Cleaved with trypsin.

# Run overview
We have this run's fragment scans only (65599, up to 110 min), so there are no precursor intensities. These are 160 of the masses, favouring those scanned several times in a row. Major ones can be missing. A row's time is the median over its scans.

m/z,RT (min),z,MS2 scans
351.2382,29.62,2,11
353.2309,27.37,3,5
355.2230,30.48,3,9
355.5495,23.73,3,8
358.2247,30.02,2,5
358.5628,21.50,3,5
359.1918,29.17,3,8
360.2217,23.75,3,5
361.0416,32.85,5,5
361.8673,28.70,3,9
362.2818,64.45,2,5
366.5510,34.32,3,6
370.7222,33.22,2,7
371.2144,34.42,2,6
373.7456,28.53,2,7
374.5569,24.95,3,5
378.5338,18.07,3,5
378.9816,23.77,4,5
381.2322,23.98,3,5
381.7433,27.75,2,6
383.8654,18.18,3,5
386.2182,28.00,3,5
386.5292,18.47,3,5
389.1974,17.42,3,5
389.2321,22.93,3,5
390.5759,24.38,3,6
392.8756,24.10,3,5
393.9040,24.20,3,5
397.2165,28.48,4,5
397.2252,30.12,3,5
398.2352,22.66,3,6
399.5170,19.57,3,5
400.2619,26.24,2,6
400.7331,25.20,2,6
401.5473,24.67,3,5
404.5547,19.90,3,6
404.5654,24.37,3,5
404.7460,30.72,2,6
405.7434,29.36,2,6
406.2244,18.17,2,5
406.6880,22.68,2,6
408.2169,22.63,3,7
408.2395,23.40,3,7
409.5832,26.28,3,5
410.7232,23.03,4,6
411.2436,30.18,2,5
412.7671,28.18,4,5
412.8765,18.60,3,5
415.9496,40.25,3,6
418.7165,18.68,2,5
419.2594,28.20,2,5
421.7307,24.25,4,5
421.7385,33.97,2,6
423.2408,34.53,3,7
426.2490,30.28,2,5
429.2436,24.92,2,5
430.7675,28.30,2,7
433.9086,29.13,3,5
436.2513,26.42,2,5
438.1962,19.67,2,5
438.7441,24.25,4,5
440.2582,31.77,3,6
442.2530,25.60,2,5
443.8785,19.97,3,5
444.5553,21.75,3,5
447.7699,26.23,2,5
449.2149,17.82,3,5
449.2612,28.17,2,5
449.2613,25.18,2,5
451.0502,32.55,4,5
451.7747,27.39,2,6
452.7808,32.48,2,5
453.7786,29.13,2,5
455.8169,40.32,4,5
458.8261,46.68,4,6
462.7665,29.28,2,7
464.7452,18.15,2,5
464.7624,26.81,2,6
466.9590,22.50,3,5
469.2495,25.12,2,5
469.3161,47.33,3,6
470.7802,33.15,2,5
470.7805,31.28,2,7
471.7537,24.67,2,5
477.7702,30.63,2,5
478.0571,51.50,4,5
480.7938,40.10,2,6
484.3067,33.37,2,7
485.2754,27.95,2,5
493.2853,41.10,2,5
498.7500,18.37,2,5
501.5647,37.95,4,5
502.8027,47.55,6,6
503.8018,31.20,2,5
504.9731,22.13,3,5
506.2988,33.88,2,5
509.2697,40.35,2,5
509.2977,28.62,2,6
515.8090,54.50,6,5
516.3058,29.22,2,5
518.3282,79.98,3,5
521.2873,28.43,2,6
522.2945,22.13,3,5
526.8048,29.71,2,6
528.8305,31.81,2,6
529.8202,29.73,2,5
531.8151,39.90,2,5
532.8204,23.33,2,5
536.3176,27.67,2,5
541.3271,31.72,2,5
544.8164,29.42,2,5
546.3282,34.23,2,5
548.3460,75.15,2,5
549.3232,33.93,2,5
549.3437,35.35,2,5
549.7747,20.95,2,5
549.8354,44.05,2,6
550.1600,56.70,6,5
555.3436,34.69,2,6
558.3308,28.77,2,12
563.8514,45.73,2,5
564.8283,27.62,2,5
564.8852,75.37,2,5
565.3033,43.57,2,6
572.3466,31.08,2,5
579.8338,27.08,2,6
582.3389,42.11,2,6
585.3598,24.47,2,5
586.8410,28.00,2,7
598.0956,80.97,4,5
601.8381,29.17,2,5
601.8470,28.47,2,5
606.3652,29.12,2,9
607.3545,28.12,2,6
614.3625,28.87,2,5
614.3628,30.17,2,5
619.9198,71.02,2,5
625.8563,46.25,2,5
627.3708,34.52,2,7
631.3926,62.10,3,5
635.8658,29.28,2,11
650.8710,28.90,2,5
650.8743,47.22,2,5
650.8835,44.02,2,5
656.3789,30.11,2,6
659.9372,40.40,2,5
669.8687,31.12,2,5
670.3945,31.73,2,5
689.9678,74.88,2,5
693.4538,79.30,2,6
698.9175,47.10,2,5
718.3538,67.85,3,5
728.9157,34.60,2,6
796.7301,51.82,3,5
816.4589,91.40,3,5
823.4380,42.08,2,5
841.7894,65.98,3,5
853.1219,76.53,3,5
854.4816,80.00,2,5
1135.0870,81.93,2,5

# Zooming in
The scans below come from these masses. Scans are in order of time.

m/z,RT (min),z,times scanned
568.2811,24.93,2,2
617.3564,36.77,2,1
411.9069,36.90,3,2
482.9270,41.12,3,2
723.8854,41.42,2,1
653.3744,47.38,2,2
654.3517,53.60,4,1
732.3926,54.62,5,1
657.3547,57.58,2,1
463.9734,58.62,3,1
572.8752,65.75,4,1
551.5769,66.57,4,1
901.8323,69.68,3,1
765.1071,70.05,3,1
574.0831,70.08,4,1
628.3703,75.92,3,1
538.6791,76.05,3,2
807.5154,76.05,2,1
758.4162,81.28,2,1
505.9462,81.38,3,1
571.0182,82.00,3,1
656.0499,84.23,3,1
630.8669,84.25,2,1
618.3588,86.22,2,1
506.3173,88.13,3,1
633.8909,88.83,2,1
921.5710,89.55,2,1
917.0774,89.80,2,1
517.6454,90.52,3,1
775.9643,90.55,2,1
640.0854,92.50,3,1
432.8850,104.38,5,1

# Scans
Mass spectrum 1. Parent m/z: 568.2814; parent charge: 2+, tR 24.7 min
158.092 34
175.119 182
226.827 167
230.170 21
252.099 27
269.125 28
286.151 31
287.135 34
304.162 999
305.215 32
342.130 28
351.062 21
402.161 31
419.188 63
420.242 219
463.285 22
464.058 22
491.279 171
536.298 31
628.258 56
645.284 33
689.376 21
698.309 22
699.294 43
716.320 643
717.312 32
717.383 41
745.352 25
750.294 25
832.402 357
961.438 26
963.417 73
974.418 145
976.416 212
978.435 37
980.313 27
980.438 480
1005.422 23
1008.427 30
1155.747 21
Labelled peaks: 175.119 y1 | 304.162 y2 | 419.188 y3 | 645.284 y5 | 716.320 y6 | 420.242 b1 | 491.279 b2 | 832.402 b5 | 961.438 b6 | 158.092 y1-NH3 | 286.151 y2-H2O | 287.135 y2-NH3 | 402.161 y3-NH3 | 628.258 y5-NH3 | 698.309 y6-H2O | 699.294 y6-NH3 | 463.285 a2 | 342.130 internal PED | 305.215 whole tag
Rank 1: (tmtpro)-DAPEDER
Assignment confidence: confident

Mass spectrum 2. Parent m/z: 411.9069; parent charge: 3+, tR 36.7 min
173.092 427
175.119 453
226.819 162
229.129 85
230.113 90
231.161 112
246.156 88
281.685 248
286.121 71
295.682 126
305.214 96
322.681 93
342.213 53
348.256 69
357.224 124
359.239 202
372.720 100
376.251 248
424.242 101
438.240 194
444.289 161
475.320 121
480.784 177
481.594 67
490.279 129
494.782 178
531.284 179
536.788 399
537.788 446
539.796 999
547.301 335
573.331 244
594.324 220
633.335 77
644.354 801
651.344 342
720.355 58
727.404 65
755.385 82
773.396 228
Labelled peaks: 175.119 y1 | 246.156 y2 | 359.239 y3 | 490.279 y4 | 547.301 y5 | 644.354 y6 | 322.681 y6²⁺ | 773.396 y7 | 231.161 b1²⁺ | 295.682 b2²⁺ | 372.720 b4²⁺ | 438.240 b5²⁺ | 494.782 b6²⁺ | 229.129 y2-NH3 | 342.213 y3-NH3 | 755.385 y7-H2O | 573.331 b2-NH3 | 727.404 b4-NH3 | 286.121 internal PGM | 305.214 whole tag
Rank 1: (tmtpro)-REPGMLAR
Assignment confidence: confident

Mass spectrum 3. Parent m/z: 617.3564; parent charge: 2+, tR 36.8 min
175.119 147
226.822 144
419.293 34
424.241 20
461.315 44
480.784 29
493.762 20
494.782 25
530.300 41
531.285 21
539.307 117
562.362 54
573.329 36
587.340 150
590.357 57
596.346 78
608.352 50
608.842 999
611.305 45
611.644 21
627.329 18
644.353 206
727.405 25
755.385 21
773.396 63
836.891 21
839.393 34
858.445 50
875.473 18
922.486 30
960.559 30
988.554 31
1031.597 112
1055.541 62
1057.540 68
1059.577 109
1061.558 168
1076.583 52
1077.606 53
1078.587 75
Same neutral mass as scan 2, at another charge and at about the same time. The peaks in common include scan 2's b6²⁺, y1, y6 and y7.
Labelled peaks: 175.119 y1 | 644.353 y6 | 773.396 y7 | 461.315 b1 | 590.357 b2 | 875.473 b5 | 988.554 b6 | 494.782 b6²⁺ | 530.300 b7²⁺ | 627.329 y6-NH3 | 755.385 y7-H2O | 573.329 b2-NH3 | 727.405 b4-NH3 | 858.445 b5-NH3 | 562.362 a2 | 960.559 a6 | 608.352 prec-H2O²⁺ | 608.842 prec-NH3²⁺
Rank 1: (tmtpro)-REPGMLAR
Assignment confidence: confident

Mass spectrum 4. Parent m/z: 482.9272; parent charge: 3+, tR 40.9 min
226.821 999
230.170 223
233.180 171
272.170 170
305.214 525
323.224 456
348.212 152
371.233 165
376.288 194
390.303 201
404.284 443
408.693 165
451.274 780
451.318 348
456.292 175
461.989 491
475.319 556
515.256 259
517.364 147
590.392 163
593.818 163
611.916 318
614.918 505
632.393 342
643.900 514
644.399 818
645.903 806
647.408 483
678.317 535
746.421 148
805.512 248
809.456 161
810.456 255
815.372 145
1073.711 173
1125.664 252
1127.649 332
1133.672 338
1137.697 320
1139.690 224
Labelled peaks: 272.170 y2 | 515.256 y4 | 678.317 y5 | 815.372 y6 | 404.284 b1 | 517.364 b2 | 632.393 b3 | 376.288 a1 | 305.214 whole tag
Rank 1: (tmtpro)-VIDHYENPR
Assignment confidence: confident

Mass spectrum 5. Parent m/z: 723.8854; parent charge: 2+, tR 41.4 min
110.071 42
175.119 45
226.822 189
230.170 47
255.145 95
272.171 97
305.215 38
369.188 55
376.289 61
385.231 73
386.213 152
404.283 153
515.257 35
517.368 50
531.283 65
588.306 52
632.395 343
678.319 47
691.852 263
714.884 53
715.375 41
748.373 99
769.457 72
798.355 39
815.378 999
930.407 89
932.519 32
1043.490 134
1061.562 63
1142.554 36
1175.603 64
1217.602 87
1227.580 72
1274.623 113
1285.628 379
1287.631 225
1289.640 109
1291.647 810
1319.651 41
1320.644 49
Same neutral mass as scan 4, in a different charge state. The peaks in common include that scan's b1, b2, b3, y2, y4, y5 and y6.
Labelled peaks: 175.119 y1 | 272.171 y2 | 386.213 y3 | 515.257 y4 | 678.319 y5 | 815.378 y6 | 930.407 y7 | 1043.490 y8 | 404.283 b1 | 517.368 b2 | 632.395 b3 | 769.457 b4 | 385.231 b4²⁺ | 932.519 b5 | 1061.562 b6 | 531.283 b6²⁺ | 1175.603 b7 | 588.306 b7²⁺ | 255.145 y2-NH3 | 369.188 y3-NH3 | 798.355 y6-NH3 | 376.289 a1 | 714.884 prec-H2O²⁺ | 715.375 prec-NH3²⁺ | 110.071 imm H | 305.215 whole tag
Rank 1: (tmtpro)-VIDHYENPR
Assignment confidence: confident

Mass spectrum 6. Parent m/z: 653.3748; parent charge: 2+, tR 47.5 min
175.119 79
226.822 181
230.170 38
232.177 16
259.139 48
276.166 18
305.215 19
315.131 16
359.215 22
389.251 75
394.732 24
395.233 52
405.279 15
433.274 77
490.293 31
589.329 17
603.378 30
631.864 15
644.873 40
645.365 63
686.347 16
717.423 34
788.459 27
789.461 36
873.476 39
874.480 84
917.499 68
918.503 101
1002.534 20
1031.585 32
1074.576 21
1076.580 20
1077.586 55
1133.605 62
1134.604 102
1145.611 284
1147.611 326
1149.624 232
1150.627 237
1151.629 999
Labelled peaks: 175.119 y1 | 276.166 y2 | 389.251 y3 | 589.329 y5 | 873.476 y8 | 433.274 b1 | 490.293 b2 | 603.378 b3 | 717.423 b4 | 788.459 b5 | 917.499 b6 | 259.139 y2-NH3 | 686.347 y6-NH3 | 405.279 a1 | 305.215 whole tag
Rank 1: (tmtpro)-QGLNAELTR
Assignment confidence: confident

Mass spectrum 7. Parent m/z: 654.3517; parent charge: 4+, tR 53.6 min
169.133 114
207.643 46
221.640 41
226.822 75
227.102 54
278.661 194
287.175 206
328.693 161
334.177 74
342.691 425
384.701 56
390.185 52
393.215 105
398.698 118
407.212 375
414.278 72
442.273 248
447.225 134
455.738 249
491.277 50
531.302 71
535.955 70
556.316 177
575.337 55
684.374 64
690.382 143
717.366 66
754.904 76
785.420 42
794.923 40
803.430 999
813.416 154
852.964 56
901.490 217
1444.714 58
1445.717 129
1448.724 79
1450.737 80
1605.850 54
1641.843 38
Labelled peaks: 531.302 y4 | 717.366 y6 | 575.337 y7²⁺ | 690.382 y9²⁺ | 754.904 y10²⁺ | 1605.850 y11 | 803.430 y11²⁺ | 535.955 y11³⁺ | 852.964 y12²⁺ | 901.490 y13²⁺ | 442.273 b1 | 221.640 b1²⁺ | 556.316 b2 | 278.661 b2²⁺ | 684.374 b3 | 342.691 b3²⁺ | 813.416 b4 | 407.212 b4²⁺ | 455.738 b5²⁺ | 794.923 y11-NH3²⁺ | 334.177 b3-NH3²⁺ | 398.698 b4-NH3²⁺ | 447.225 b5-NH3²⁺ | 414.278 a1 | 785.420 a4 | 227.102 internal EP
Rank 1: (tmtpro)-HNQEPVPETEK(tmtpro)GEWLGR
Assignment confidence: confident

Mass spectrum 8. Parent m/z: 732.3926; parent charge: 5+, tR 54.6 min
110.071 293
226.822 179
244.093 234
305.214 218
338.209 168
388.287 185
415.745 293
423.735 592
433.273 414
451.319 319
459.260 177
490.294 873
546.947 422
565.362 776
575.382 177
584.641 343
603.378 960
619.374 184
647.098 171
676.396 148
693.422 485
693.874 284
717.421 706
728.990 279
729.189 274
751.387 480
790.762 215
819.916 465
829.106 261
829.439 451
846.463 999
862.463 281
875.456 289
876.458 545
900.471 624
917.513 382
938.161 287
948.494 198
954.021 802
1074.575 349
Labelled peaks: 451.319 y1 | 565.362 y2 | 693.422 y3 | 415.745 y4²⁺ | 917.513 y5 | 459.260 y5²⁺ | 693.874 y9²⁺ | 751.387 y10²⁺ | 819.916 y11²⁺ | 546.947 y11³⁺ | 876.458 y12²⁺ | 584.641 y12³⁺ | 790.762 y15³⁺ | 829.106 y16³⁺ | 900.471 y18³⁺ | 938.161 y19³⁺ | 433.273 b1 | 490.294 b2 | 603.378 b3 | 717.421 b4 | 846.463 b5 | 1074.575 b7 | 954.021 b12²⁺ | 676.396 y3-NH3 | 829.439 b5-NH3 | 575.382 a3 | 728.990 prec-NH3⁵⁺ | 244.093 internal NE | 619.374 internal DAK(tmtpro) | 110.071 imm H | 305.214 whole tag | 729.189 prec-NH3⁵⁺+i
Rank 1: (tmtpro)-QGLNEIDVDAK(tmtpro)DIHDNQQVSHQNK(tmtpro)
Assignment confidence: confident

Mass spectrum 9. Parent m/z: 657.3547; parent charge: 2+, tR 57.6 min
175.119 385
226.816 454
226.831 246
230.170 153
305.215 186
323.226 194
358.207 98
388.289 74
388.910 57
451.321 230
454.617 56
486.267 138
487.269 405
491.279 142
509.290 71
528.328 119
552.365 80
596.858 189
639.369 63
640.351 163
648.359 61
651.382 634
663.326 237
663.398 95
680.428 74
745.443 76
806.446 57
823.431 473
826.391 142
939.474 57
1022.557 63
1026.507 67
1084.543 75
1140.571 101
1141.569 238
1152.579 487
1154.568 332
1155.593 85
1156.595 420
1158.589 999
Labelled peaks: 175.119 y1 | 651.382 y5 | 823.431 y7 | 491.279 b2 | 663.326 b4 | 826.391 b5 | 939.474 b6 | 1026.507 b7 | 358.207 y3-NH3 | 305.215 whole tag
Rank 1: (tmtpro)-ADGDYLSIR
Assignment confidence: confident

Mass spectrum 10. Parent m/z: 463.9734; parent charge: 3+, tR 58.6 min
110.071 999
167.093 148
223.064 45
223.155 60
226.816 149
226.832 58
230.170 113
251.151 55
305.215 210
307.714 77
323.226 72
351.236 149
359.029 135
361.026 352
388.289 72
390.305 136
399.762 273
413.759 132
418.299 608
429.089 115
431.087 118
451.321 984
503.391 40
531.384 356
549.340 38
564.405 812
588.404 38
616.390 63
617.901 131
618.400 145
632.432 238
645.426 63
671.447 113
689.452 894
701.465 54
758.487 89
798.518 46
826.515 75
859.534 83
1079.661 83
Labelled peaks: 451.321 y1 | 564.405 y2 | 701.465 y3 | 351.236 y3²⁺ | 758.487 y4 | 859.534 y5 | 418.299 b1 | 531.384 b2 | 632.432 b3 | 689.452 b4 | 826.515 b5 | 413.759 b5²⁺ | 671.447 b4-H2O | 390.305 a1 | 503.391 a2 | 798.518 a5 | 223.155 internal HL-CO | 251.151 internal HL | 110.071 imm H | 305.215 whole tag
Rank 1: (tmtpro)-LITGHLK(tmtpro)
Assignment confidence: confident

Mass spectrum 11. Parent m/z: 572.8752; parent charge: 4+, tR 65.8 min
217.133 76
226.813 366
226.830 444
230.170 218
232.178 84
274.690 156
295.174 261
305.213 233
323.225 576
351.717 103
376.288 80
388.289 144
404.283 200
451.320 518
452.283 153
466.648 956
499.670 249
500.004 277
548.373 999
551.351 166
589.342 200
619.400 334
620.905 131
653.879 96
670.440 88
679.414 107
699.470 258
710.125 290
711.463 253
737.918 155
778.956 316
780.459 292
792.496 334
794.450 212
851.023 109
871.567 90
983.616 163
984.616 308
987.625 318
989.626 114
Labelled peaks: 451.320 y1 | 548.373 y2 | 274.690 y2²⁺ | 792.496 y4 | 699.470 b4²⁺ | 466.648 b4³⁺ | 499.670 b5³⁺ | 305.213 whole tag | 500.004 b5³⁺+i
Rank 1: (tmtpro)-K(tmtpro)K(tmtpro)IDVPFPK(tmtpro)
Assignment confidence: possible

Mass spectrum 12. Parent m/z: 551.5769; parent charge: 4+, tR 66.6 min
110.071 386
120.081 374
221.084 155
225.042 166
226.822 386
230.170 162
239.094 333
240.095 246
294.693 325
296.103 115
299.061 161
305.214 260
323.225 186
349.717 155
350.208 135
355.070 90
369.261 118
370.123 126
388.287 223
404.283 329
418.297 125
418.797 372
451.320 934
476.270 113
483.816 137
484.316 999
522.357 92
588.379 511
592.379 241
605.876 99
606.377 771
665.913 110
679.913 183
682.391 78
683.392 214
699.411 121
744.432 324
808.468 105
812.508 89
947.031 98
Labelled peaks: 451.320 y1 | 588.379 y2 | 294.693 y2²⁺ | 369.261 b1²⁺ | 418.797 b2²⁺ | 484.316 b3²⁺ | 606.377 b5²⁺ | 679.913 b6²⁺ | 744.432 b7²⁺ | 808.468 b8²⁺ | 699.411 y3-NH3 | 350.208 y3-NH3²⁺ | 110.071 imm H | 120.081 imm F | 305.214 whole tag
Rank 1: (tmtpro)-K(tmtpro)VMPFFEQHK(tmtpro)
Assignment confidence: confident

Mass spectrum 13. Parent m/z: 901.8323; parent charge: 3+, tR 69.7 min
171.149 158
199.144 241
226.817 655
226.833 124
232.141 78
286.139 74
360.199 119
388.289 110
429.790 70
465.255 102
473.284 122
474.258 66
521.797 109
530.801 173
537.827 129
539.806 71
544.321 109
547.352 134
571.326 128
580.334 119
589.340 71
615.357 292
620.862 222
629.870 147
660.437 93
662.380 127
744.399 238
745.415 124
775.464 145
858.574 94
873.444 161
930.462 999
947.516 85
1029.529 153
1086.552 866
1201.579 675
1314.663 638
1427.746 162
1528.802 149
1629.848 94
Labelled peaks: 232.141 y2 | 360.199 y3 | 473.284 y4 | 544.321 y5 | 615.357 y6 | 744.399 y7 | 873.444 y8 | 930.462 y9 | 1029.529 y10 | 1086.552 y11 | 1201.579 y12 | 1314.663 y13 | 1427.746 y14 | 1528.802 y15 | 1629.848 y16 | 199.144 b2 | 858.574 b5 | 429.790 b5²⁺ | 537.827 b7²⁺ | 629.870 b9-H2O²⁺ | 171.149 a2 | 286.139 internal IDG | 547.352 internal NK(tmtpro) | 660.437 internal INK(tmtpro) | 662.380 internal NK(tmtpro)D | 775.464 internal INK(tmtpro)D
Rank 1: VVINK(tmtpro)DTTTIIDGVGEEAAIQGR
Assignment confidence: confident

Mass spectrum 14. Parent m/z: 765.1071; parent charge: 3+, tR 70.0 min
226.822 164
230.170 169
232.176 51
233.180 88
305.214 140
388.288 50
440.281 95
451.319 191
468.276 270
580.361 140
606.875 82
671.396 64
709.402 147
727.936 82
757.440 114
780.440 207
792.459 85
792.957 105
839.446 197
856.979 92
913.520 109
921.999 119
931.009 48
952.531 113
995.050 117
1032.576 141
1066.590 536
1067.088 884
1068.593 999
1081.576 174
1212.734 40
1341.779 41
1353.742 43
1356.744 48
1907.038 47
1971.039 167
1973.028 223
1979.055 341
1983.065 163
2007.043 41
Labelled peaks: 451.319 y1 | 580.361 y2 | 709.402 y3 | 780.440 y4 | 1212.734 y5 | 606.875 y5²⁺ | 1341.779 y6 | 671.396 y6²⁺ | 727.936 y7²⁺ | 792.459 y8²⁺ | 856.979 y9²⁺ | 913.520 y10²⁺ | 468.276 b1 | 839.446 b4 | 952.531 b5 | 1081.576 b6 | 757.440 b7²⁺ | 792.957 b8²⁺ | 921.999 b10²⁺ | 440.281 a1 | 305.214 whole tag
Rank 1: (tmtpro)-YIEEIEK(tmtpro)AEEK(tmtpro)
Assignment confidence: confident

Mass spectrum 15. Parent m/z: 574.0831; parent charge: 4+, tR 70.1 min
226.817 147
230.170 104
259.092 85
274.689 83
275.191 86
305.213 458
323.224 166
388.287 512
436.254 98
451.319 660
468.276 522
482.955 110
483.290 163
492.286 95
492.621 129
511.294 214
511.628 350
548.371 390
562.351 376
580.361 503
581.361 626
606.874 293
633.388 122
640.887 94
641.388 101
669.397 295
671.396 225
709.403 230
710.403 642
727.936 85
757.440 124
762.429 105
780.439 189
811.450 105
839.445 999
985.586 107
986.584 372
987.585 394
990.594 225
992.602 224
Same neutral mass as scan 14, at another charge and at about the same time. Shared peaks include scan 14's b7²⁺, y1, y2, y3, y4, y5²⁺, y6²⁺ and y7²⁺.
Labelled peaks: 451.319 y1 | 580.361 y2 | 709.403 y3 | 780.439 y4 | 606.874 y5²⁺ | 671.396 y6²⁺ | 727.936 y7²⁺ | 468.276 b1 | 581.361 b2 | 710.403 b3 | 839.445 b4 | 757.440 b7²⁺ | 562.351 y2-H2O | 762.429 y4-H2O | 811.450 a4 | 259.092 internal EE | 633.388 internal EK(tmtpro)A | 305.213 whole tag
Rank 1: (tmtpro)-YIEEIEK(tmtpro)AEEK(tmtpro)
Assignment confidence: confident

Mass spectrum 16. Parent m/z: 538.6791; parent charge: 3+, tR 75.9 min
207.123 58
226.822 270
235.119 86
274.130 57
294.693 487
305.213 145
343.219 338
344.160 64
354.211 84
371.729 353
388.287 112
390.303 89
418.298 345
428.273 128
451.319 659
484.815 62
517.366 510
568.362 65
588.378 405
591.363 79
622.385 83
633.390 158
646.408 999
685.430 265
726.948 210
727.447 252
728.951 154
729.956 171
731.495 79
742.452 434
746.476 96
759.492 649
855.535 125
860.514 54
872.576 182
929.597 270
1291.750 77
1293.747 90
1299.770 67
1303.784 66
Labelled peaks: 451.319 y1 | 588.378 y2 | 294.693 y2²⁺ | 685.430 y3 | 343.219 y3²⁺ | 742.452 y4 | 371.729 y4²⁺ | 855.535 y5 | 428.273 y5²⁺ | 484.815 y6²⁺ | 418.298 b1 | 517.366 b2 | 646.408 b3 | 759.492 b4 | 872.576 b5 | 929.597 b6 | 390.303 a1 | 731.495 a4 | 207.123 internal PH-CO | 235.119 internal PH | 305.213 whole tag
Rank 1: (tmtpro)-LVELLGPHK(tmtpro)
Assignment confidence: confident

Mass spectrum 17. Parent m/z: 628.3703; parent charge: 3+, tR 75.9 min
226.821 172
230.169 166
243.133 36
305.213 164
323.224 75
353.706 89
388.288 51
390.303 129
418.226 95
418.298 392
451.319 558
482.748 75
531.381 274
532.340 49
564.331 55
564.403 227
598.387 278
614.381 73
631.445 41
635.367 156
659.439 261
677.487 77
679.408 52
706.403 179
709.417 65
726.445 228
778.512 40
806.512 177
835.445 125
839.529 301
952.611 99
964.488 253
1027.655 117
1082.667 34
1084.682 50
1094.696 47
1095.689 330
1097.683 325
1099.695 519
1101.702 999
Labelled peaks: 451.319 y1 | 564.403 y2 | 677.487 y3 | 564.331 b3 | 635.367 b4 | 706.403 b5 | 835.445 b6 | 964.488 b7 | 305.213 whole tag
Rank 1: (tmtpro)-ATSAAEEIEILK(tmtpro)
Assignment confidence: confident

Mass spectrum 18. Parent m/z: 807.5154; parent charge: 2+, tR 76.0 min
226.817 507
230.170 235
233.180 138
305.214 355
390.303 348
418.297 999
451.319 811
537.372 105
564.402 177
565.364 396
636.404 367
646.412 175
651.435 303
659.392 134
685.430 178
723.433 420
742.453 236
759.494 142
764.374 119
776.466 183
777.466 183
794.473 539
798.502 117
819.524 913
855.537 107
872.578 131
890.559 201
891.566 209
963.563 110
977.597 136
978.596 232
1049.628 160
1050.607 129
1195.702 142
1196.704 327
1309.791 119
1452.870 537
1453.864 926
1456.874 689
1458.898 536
Same neutral mass as scan 16, in a different charge state and at about the same time. Recurring here: scan 16's b1, b3, b4, b5, y1, y3, y4 and y5.
Labelled peaks: 451.319 y1 | 685.430 y3 | 742.453 y4 | 855.537 y5 | 418.297 b1 | 646.412 b3 | 759.494 b4 | 872.578 b5 | 390.303 a1 | 798.502 prec-H2O²⁺ | 305.214 whole tag
Rank 1: (tmtpro)-LVELLGPHK(tmtpro)
Assignment confidence: confident

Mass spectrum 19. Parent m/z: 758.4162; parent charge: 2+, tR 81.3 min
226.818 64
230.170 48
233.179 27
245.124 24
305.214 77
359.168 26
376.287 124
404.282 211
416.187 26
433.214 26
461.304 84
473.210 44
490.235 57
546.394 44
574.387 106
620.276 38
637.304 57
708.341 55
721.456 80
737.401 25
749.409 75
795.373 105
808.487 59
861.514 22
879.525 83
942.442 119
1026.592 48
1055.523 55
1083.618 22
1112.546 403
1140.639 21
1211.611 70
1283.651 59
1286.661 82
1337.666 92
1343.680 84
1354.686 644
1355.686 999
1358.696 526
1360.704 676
Labelled peaks: 433.214 y5 | 490.235 y6 | 637.304 y7 | 708.341 y8 | 795.373 y9 | 942.442 y10 | 1055.523 y11 | 1112.546 y12 | 404.282 b1 | 461.304 b2 | 574.387 b3 | 721.456 b4 | 808.487 b5 | 879.525 b6 | 1026.592 b7 | 1083.618 b8 | 1140.639 b9 | 245.124 y2-NH3 | 359.168 y4-NH3 | 416.187 y5-NH3 | 473.210 y6-NH3 | 620.276 y7-NH3 | 861.514 b6-H2O | 376.287 a1 | 546.394 a3 | 749.409 prec-H2O²⁺ | 305.214 whole tag
Rank 1: (tmtpro)-VGLFSAFGGGGSR
Assignment confidence: confident

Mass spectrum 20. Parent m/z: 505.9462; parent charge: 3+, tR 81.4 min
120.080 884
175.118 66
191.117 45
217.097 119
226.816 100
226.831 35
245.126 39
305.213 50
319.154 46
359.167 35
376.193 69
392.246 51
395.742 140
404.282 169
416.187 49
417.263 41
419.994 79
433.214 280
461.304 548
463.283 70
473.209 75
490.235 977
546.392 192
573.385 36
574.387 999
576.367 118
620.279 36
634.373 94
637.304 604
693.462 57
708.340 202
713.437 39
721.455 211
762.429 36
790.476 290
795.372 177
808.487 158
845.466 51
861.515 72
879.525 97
The same neutral mass as scan 19, in a different charge state and at about the same time. Shared peaks include that scan's b4, b5, b6, y5, y6, y7, y8 and y9.
Labelled peaks: 175.118 y1 | 376.193 y4 | 433.214 y5 | 490.235 y6 | 637.304 y7 | 319.154 y7²⁺ | 708.340 y8 | 795.372 y9 | 404.282 b1 | 461.304 b2 | 574.387 b3 | 721.455 b4 | 808.487 b5 | 879.525 b6 | 245.126 y2-NH3 | 359.167 y4-NH3 | 416.187 y5-NH3 | 473.209 y6-NH3 | 620.279 y7-NH3 | 790.476 b5-H2O | 861.515 b6-H2O | 546.392 a3 | 693.462 a4 | 120.080 imm F | 305.213 whole tag
Rank 1: (tmtpro)-VGLFSAFGGGGSR
Assignment confidence: confident

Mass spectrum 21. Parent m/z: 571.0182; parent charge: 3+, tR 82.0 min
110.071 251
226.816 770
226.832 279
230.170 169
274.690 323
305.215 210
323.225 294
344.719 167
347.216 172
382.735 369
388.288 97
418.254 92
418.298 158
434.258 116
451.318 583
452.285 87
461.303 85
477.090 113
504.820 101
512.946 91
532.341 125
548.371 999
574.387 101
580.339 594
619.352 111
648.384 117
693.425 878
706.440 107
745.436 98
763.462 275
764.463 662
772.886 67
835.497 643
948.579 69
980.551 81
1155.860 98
Labelled peaks: 451.318 y1 | 548.371 y2 | 274.690 y2²⁺ | 706.440 y4 | 763.462 y5 | 452.285 b1 | 580.339 b3 | 693.425 b4 | 764.463 b5 | 835.497 b6 | 948.579 b7 | 344.719 y4-H2O²⁺ | 305.215 whole tag
Rank 1: (tmtpro)-FGALAALGGTPK(tmtpro)
Assignment confidence: confident

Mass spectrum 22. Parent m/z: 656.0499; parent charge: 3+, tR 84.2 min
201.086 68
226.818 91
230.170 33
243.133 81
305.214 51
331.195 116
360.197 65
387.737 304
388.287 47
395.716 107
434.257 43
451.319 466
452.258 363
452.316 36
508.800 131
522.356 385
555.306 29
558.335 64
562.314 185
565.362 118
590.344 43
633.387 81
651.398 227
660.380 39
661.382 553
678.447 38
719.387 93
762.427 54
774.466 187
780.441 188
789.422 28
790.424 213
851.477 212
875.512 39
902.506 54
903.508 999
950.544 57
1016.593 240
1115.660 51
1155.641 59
Labelled peaks: 451.319 y1 | 522.356 y2 | 651.398 y3 | 780.441 y4 | 851.477 y5 | 950.544 y6 | 434.257 b1 | 562.314 b2 | 661.382 b3 | 774.466 b4 | 903.508 b5 | 1016.593 b6 | 1115.660 b7 | 762.427 y4-H2O | 633.387 a3 | 875.512 a5 | 201.086 internal AE | 243.133 internal LE | 305.214 whole tag
Rank 1: (tmtpro)-EQVLEIVAEEAK(tmtpro)
Assignment confidence: confident
Likely interfering peptide: (tmtpro)-DAVEALAEDALNK(tmtpro) (3+), giving 565.362 y2 | 590.344 b3 | 678.447 y3 | 719.387 b4 | 790.424 b5

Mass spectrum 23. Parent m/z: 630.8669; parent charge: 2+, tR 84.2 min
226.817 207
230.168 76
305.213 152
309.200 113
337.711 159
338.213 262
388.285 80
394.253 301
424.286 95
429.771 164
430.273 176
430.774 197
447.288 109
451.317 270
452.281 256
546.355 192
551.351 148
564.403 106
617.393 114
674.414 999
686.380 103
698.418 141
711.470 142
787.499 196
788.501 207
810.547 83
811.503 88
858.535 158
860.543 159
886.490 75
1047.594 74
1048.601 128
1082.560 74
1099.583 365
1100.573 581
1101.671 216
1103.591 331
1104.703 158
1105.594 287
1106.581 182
Labelled peaks: 452.281 b1 | 686.380 b3 | 886.490 b5 | 424.286 a1 | 305.213 whole tag
Rank 1: (tmtpro)-FSFLSLSR
Assignment confidence: unlikely

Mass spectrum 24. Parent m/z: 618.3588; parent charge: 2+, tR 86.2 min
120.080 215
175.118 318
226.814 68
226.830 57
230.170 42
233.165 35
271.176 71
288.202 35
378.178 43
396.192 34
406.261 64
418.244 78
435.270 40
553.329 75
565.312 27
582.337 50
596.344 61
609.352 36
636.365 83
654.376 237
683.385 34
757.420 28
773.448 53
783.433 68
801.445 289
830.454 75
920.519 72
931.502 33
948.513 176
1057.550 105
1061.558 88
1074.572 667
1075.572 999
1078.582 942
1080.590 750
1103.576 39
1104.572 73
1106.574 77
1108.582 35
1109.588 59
Labelled peaks: 175.118 y1 | 288.202 y2 | 435.270 y3 | 582.337 y4 | 683.385 y5 | 830.454 y6 | 406.261 b1 | 553.329 b2 | 654.376 b3 | 801.445 b4 | 948.513 b5 | 271.176 y2-NH3 | 418.244 y3-NH3 | 565.312 y4-NH3 | 636.365 b3-H2O | 783.433 b4-H2O | 773.448 a4 | 920.519 a5 | 609.352 prec-H2O²⁺ | 378.178 internal FTF-H2O | 396.192 internal FTF | 120.080 imm F
Rank 1: (tmtpro)-TFTFFLR
Assignment confidence: confident

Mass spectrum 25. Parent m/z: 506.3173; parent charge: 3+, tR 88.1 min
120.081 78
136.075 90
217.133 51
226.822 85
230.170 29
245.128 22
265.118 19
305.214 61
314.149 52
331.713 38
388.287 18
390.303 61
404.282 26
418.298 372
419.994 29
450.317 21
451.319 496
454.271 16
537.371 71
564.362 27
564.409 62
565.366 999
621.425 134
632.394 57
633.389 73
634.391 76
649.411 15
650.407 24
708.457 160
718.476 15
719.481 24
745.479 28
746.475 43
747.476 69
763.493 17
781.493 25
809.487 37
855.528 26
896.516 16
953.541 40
Labelled peaks: 451.319 y1 | 564.409 y2 | 621.425 y3 | 708.457 y4 | 855.528 y5 | 418.298 b1 | 565.366 b2 | 809.487 b4 | 896.516 b5 | 953.541 b6 | 390.303 a1 | 537.371 a2 | 781.493 a4 | 217.133 internal FP-CO | 245.128 internal FP | 120.081 imm F | 305.214 whole tag
Rank 1: (tmtpro)-LFPFSGLK(tmtpro)
Assignment confidence: confident

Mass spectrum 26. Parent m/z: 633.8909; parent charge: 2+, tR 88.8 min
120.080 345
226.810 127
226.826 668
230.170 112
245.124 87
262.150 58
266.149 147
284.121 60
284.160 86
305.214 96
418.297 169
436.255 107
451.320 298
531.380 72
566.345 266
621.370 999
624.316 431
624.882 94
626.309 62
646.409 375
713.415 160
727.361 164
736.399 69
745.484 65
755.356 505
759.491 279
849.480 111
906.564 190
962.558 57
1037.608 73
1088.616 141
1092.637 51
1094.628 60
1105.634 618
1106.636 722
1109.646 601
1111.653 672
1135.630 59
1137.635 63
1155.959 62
Labelled peaks: 262.150 y2 | 621.370 y5 | 736.399 y6 | 849.480 y7 | 418.297 b1 | 531.380 b2 | 646.409 b3 | 759.491 b4 | 906.564 b5 | 245.124 y2-NH3 | 624.882 prec-H2O²⁺ | 120.080 imm F | 305.214 whole tag
Rank 1: (tmtpro)-LIDLFVSR
Assignment confidence: confident

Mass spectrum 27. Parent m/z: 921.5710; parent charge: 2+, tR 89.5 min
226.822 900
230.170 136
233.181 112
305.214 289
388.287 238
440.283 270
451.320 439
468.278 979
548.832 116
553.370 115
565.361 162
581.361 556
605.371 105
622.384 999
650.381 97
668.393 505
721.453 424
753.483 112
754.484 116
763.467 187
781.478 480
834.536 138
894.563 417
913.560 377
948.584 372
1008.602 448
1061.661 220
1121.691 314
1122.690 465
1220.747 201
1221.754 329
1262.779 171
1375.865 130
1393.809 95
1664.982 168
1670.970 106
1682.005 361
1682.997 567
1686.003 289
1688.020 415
Labelled peaks: 451.320 y1 | 565.361 y2 | 622.384 y3 | 721.453 y4 | 834.536 y5 | 948.584 y6 | 1061.661 y7 | 468.278 b1 | 581.361 b2 | 668.393 b3 | 781.478 b4 | 894.563 b5 | 1008.602 b6 | 1121.691 b7 | 1220.747 b8 | 650.381 b3-H2O | 763.467 b4-H2O | 440.283 a1 | 553.370 a2 | 753.483 a4 | 305.214 whole tag
Rank 1: (tmtpro)-YISILNLVGNK(tmtpro)
Assignment confidence: confident

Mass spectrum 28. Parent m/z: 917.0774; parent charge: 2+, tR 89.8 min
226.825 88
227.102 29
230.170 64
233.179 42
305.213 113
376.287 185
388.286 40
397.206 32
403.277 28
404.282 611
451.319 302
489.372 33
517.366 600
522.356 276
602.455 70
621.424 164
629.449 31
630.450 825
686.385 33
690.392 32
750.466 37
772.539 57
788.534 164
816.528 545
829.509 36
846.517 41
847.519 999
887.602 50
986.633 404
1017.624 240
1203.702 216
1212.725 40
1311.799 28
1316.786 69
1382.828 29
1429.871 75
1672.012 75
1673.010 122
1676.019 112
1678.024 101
Labelled peaks: 451.319 y1 | 522.356 y2 | 621.424 y3 | 750.466 y4 | 847.519 y5 | 1017.624 y7 | 1203.702 y8 | 1316.786 y9 | 1429.871 y10 | 404.282 b1 | 517.366 b2 | 630.450 b3 | 816.528 b4 | 986.633 b6 | 1212.725 b8 | 1311.799 b9 | 1382.828 b10 | 829.509 y5-H2O | 376.287 a1 | 489.372 a2 | 602.455 a3 | 788.534 a4 | 227.102 internal PE | 397.206 internal VAPE | 305.213 whole tag
Rank 1: (tmtpro)-VLLWVAPEVAK(tmtpro)
Assignment confidence: confident

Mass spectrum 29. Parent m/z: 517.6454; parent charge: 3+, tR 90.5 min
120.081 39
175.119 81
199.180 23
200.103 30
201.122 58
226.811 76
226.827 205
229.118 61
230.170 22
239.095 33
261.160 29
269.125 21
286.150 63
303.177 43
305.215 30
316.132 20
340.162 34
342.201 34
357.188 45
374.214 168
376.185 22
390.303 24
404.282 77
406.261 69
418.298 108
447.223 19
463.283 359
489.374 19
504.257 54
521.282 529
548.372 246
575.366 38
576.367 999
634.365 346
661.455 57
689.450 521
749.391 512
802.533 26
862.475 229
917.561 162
Labelled peaks: 175.119 y1 | 303.177 y2 | 374.214 y3 | 521.282 y4 | 634.365 y5 | 749.391 y6 | 862.475 y7 | 406.261 b1 | 463.283 b2 | 576.367 b3 | 689.450 b4 | 802.533 b5 | 917.561 b6 | 286.150 y2-NH3 | 357.188 y3-NH3 | 504.257 y4-NH3 | 548.372 a3 | 661.455 a4 | 200.103 internal AQ | 201.122 internal LD-CO | 229.118 internal LD | 261.160 internal IF | 342.201 internal ILD | 376.185 internal DIF | 447.223 internal DIFA | 120.081 imm F | 305.215 whole tag
Rank 1: (tmtpro)-TGLILDIFAQR
Assignment confidence: confident

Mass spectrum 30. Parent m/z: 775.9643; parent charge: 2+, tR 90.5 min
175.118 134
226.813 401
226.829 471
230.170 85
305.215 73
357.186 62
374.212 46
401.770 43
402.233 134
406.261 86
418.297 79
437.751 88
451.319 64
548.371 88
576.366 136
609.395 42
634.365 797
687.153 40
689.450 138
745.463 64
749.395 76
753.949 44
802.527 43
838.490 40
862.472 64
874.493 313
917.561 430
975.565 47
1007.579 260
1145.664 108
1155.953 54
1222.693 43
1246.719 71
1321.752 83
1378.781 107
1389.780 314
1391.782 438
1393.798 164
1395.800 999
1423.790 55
The same neutral mass as scan 29, at another charge and at about the same time. Recurring here: scan 29's b4, b5, b6, y1, y3, y5, y6 and y7.
Labelled peaks: 175.118 y1 | 374.212 y3 | 634.365 y5 | 749.395 y6 | 862.472 y7 | 975.565 y8 | 1145.664 y10 | 406.261 b1 | 576.366 b3 | 689.450 b4 | 802.527 b5 | 917.561 b6 | 357.186 y3-NH3 | 548.371 a3 | 305.215 whole tag
Rank 1: (tmtpro)-TGLILDIFAQR
Assignment confidence: confident

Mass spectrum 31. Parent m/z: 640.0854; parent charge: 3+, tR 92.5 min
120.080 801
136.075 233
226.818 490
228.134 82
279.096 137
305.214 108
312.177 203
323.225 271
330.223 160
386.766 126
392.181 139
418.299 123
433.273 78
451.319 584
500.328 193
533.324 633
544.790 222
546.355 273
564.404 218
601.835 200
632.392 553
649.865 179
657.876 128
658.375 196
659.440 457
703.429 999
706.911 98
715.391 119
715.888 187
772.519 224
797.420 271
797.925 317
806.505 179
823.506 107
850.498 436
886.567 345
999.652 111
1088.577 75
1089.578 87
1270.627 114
Labelled peaks: 451.319 y1 | 564.404 y2 | 806.505 y5 | 433.273 b1 | 546.355 b2 | 659.440 b3 | 772.519 b4 | 886.567 b5 | 999.652 b6 | 305.214 whole tag
Rank 1: (tmtpro)-QILINLLGNAIK(tmtpro)
Assignment confidence: probable

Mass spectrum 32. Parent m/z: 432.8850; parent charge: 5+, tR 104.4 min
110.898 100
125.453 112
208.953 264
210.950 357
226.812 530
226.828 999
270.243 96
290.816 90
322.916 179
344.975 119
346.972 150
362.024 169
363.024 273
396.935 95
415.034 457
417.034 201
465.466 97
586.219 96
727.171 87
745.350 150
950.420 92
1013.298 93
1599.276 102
Labelled peaks: none made
Rank 1: no peptide assigned

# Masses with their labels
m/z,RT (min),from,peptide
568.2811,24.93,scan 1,(tmtpro)-DAPEDER
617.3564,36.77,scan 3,(tmtpro)-REPGMLAR
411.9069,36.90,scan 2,(tmtpro)-REPGMLAR
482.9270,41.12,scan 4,(tmtpro)-VIDHYENPR
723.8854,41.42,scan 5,(tmtpro)-VIDHYENPR
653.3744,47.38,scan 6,(tmtpro)-QGLNAELTR
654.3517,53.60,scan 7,(tmtpro)-HNQEPVPETEK(tmtpro)GEWLGR
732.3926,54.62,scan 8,(tmtpro)-QGLNEIDVDAK(tmtpro)DIHDNQQVSHQNK(tmtpro)
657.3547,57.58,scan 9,(tmtpro)-ADGDYLSIR
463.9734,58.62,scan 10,(tmtpro)-LITGHLK(tmtpro)
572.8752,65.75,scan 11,(tmtpro)-K(tmtpro)K(tmtpro)IDVPFPK(tmtpro) (only a guess)
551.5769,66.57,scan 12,(tmtpro)-K(tmtpro)VMPFFEQHK(tmtpro)
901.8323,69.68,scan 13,VVINK(tmtpro)DTTTIIDGVGEEAAIQGR
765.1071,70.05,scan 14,(tmtpro)-YIEEIEK(tmtpro)AEEK(tmtpro)
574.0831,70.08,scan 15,(tmtpro)-YIEEIEK(tmtpro)AEEK(tmtpro)
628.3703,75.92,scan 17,(tmtpro)-ATSAAEEIEILK(tmtpro)
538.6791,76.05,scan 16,(tmtpro)-LVELLGPHK(tmtpro)
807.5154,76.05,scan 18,(tmtpro)-LVELLGPHK(tmtpro)
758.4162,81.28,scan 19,(tmtpro)-VGLFSAFGGGGSR
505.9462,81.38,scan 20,(tmtpro)-VGLFSAFGGGGSR
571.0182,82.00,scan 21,(tmtpro)-FGALAALGGTPK(tmtpro)
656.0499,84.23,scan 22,(tmtpro)-EQVLEIVAEEAK(tmtpro)
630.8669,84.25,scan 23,(tmtpro)-FSFLSLSR (only a guess)
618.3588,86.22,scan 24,(tmtpro)-TFTFFLR
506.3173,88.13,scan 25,(tmtpro)-LFPFSGLK(tmtpro)
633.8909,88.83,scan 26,(tmtpro)-LIDLFVSR
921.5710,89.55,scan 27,(tmtpro)-YISILNLVGNK(tmtpro)
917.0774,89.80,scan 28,(tmtpro)-VLLWVAPEVAK(tmtpro)
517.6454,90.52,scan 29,(tmtpro)-TGLILDIFAQR
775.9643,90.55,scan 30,(tmtpro)-TGLILDIFAQR
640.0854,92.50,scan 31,(tmtpro)-QILINLLGNAIK(tmtpro)
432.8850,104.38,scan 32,unknown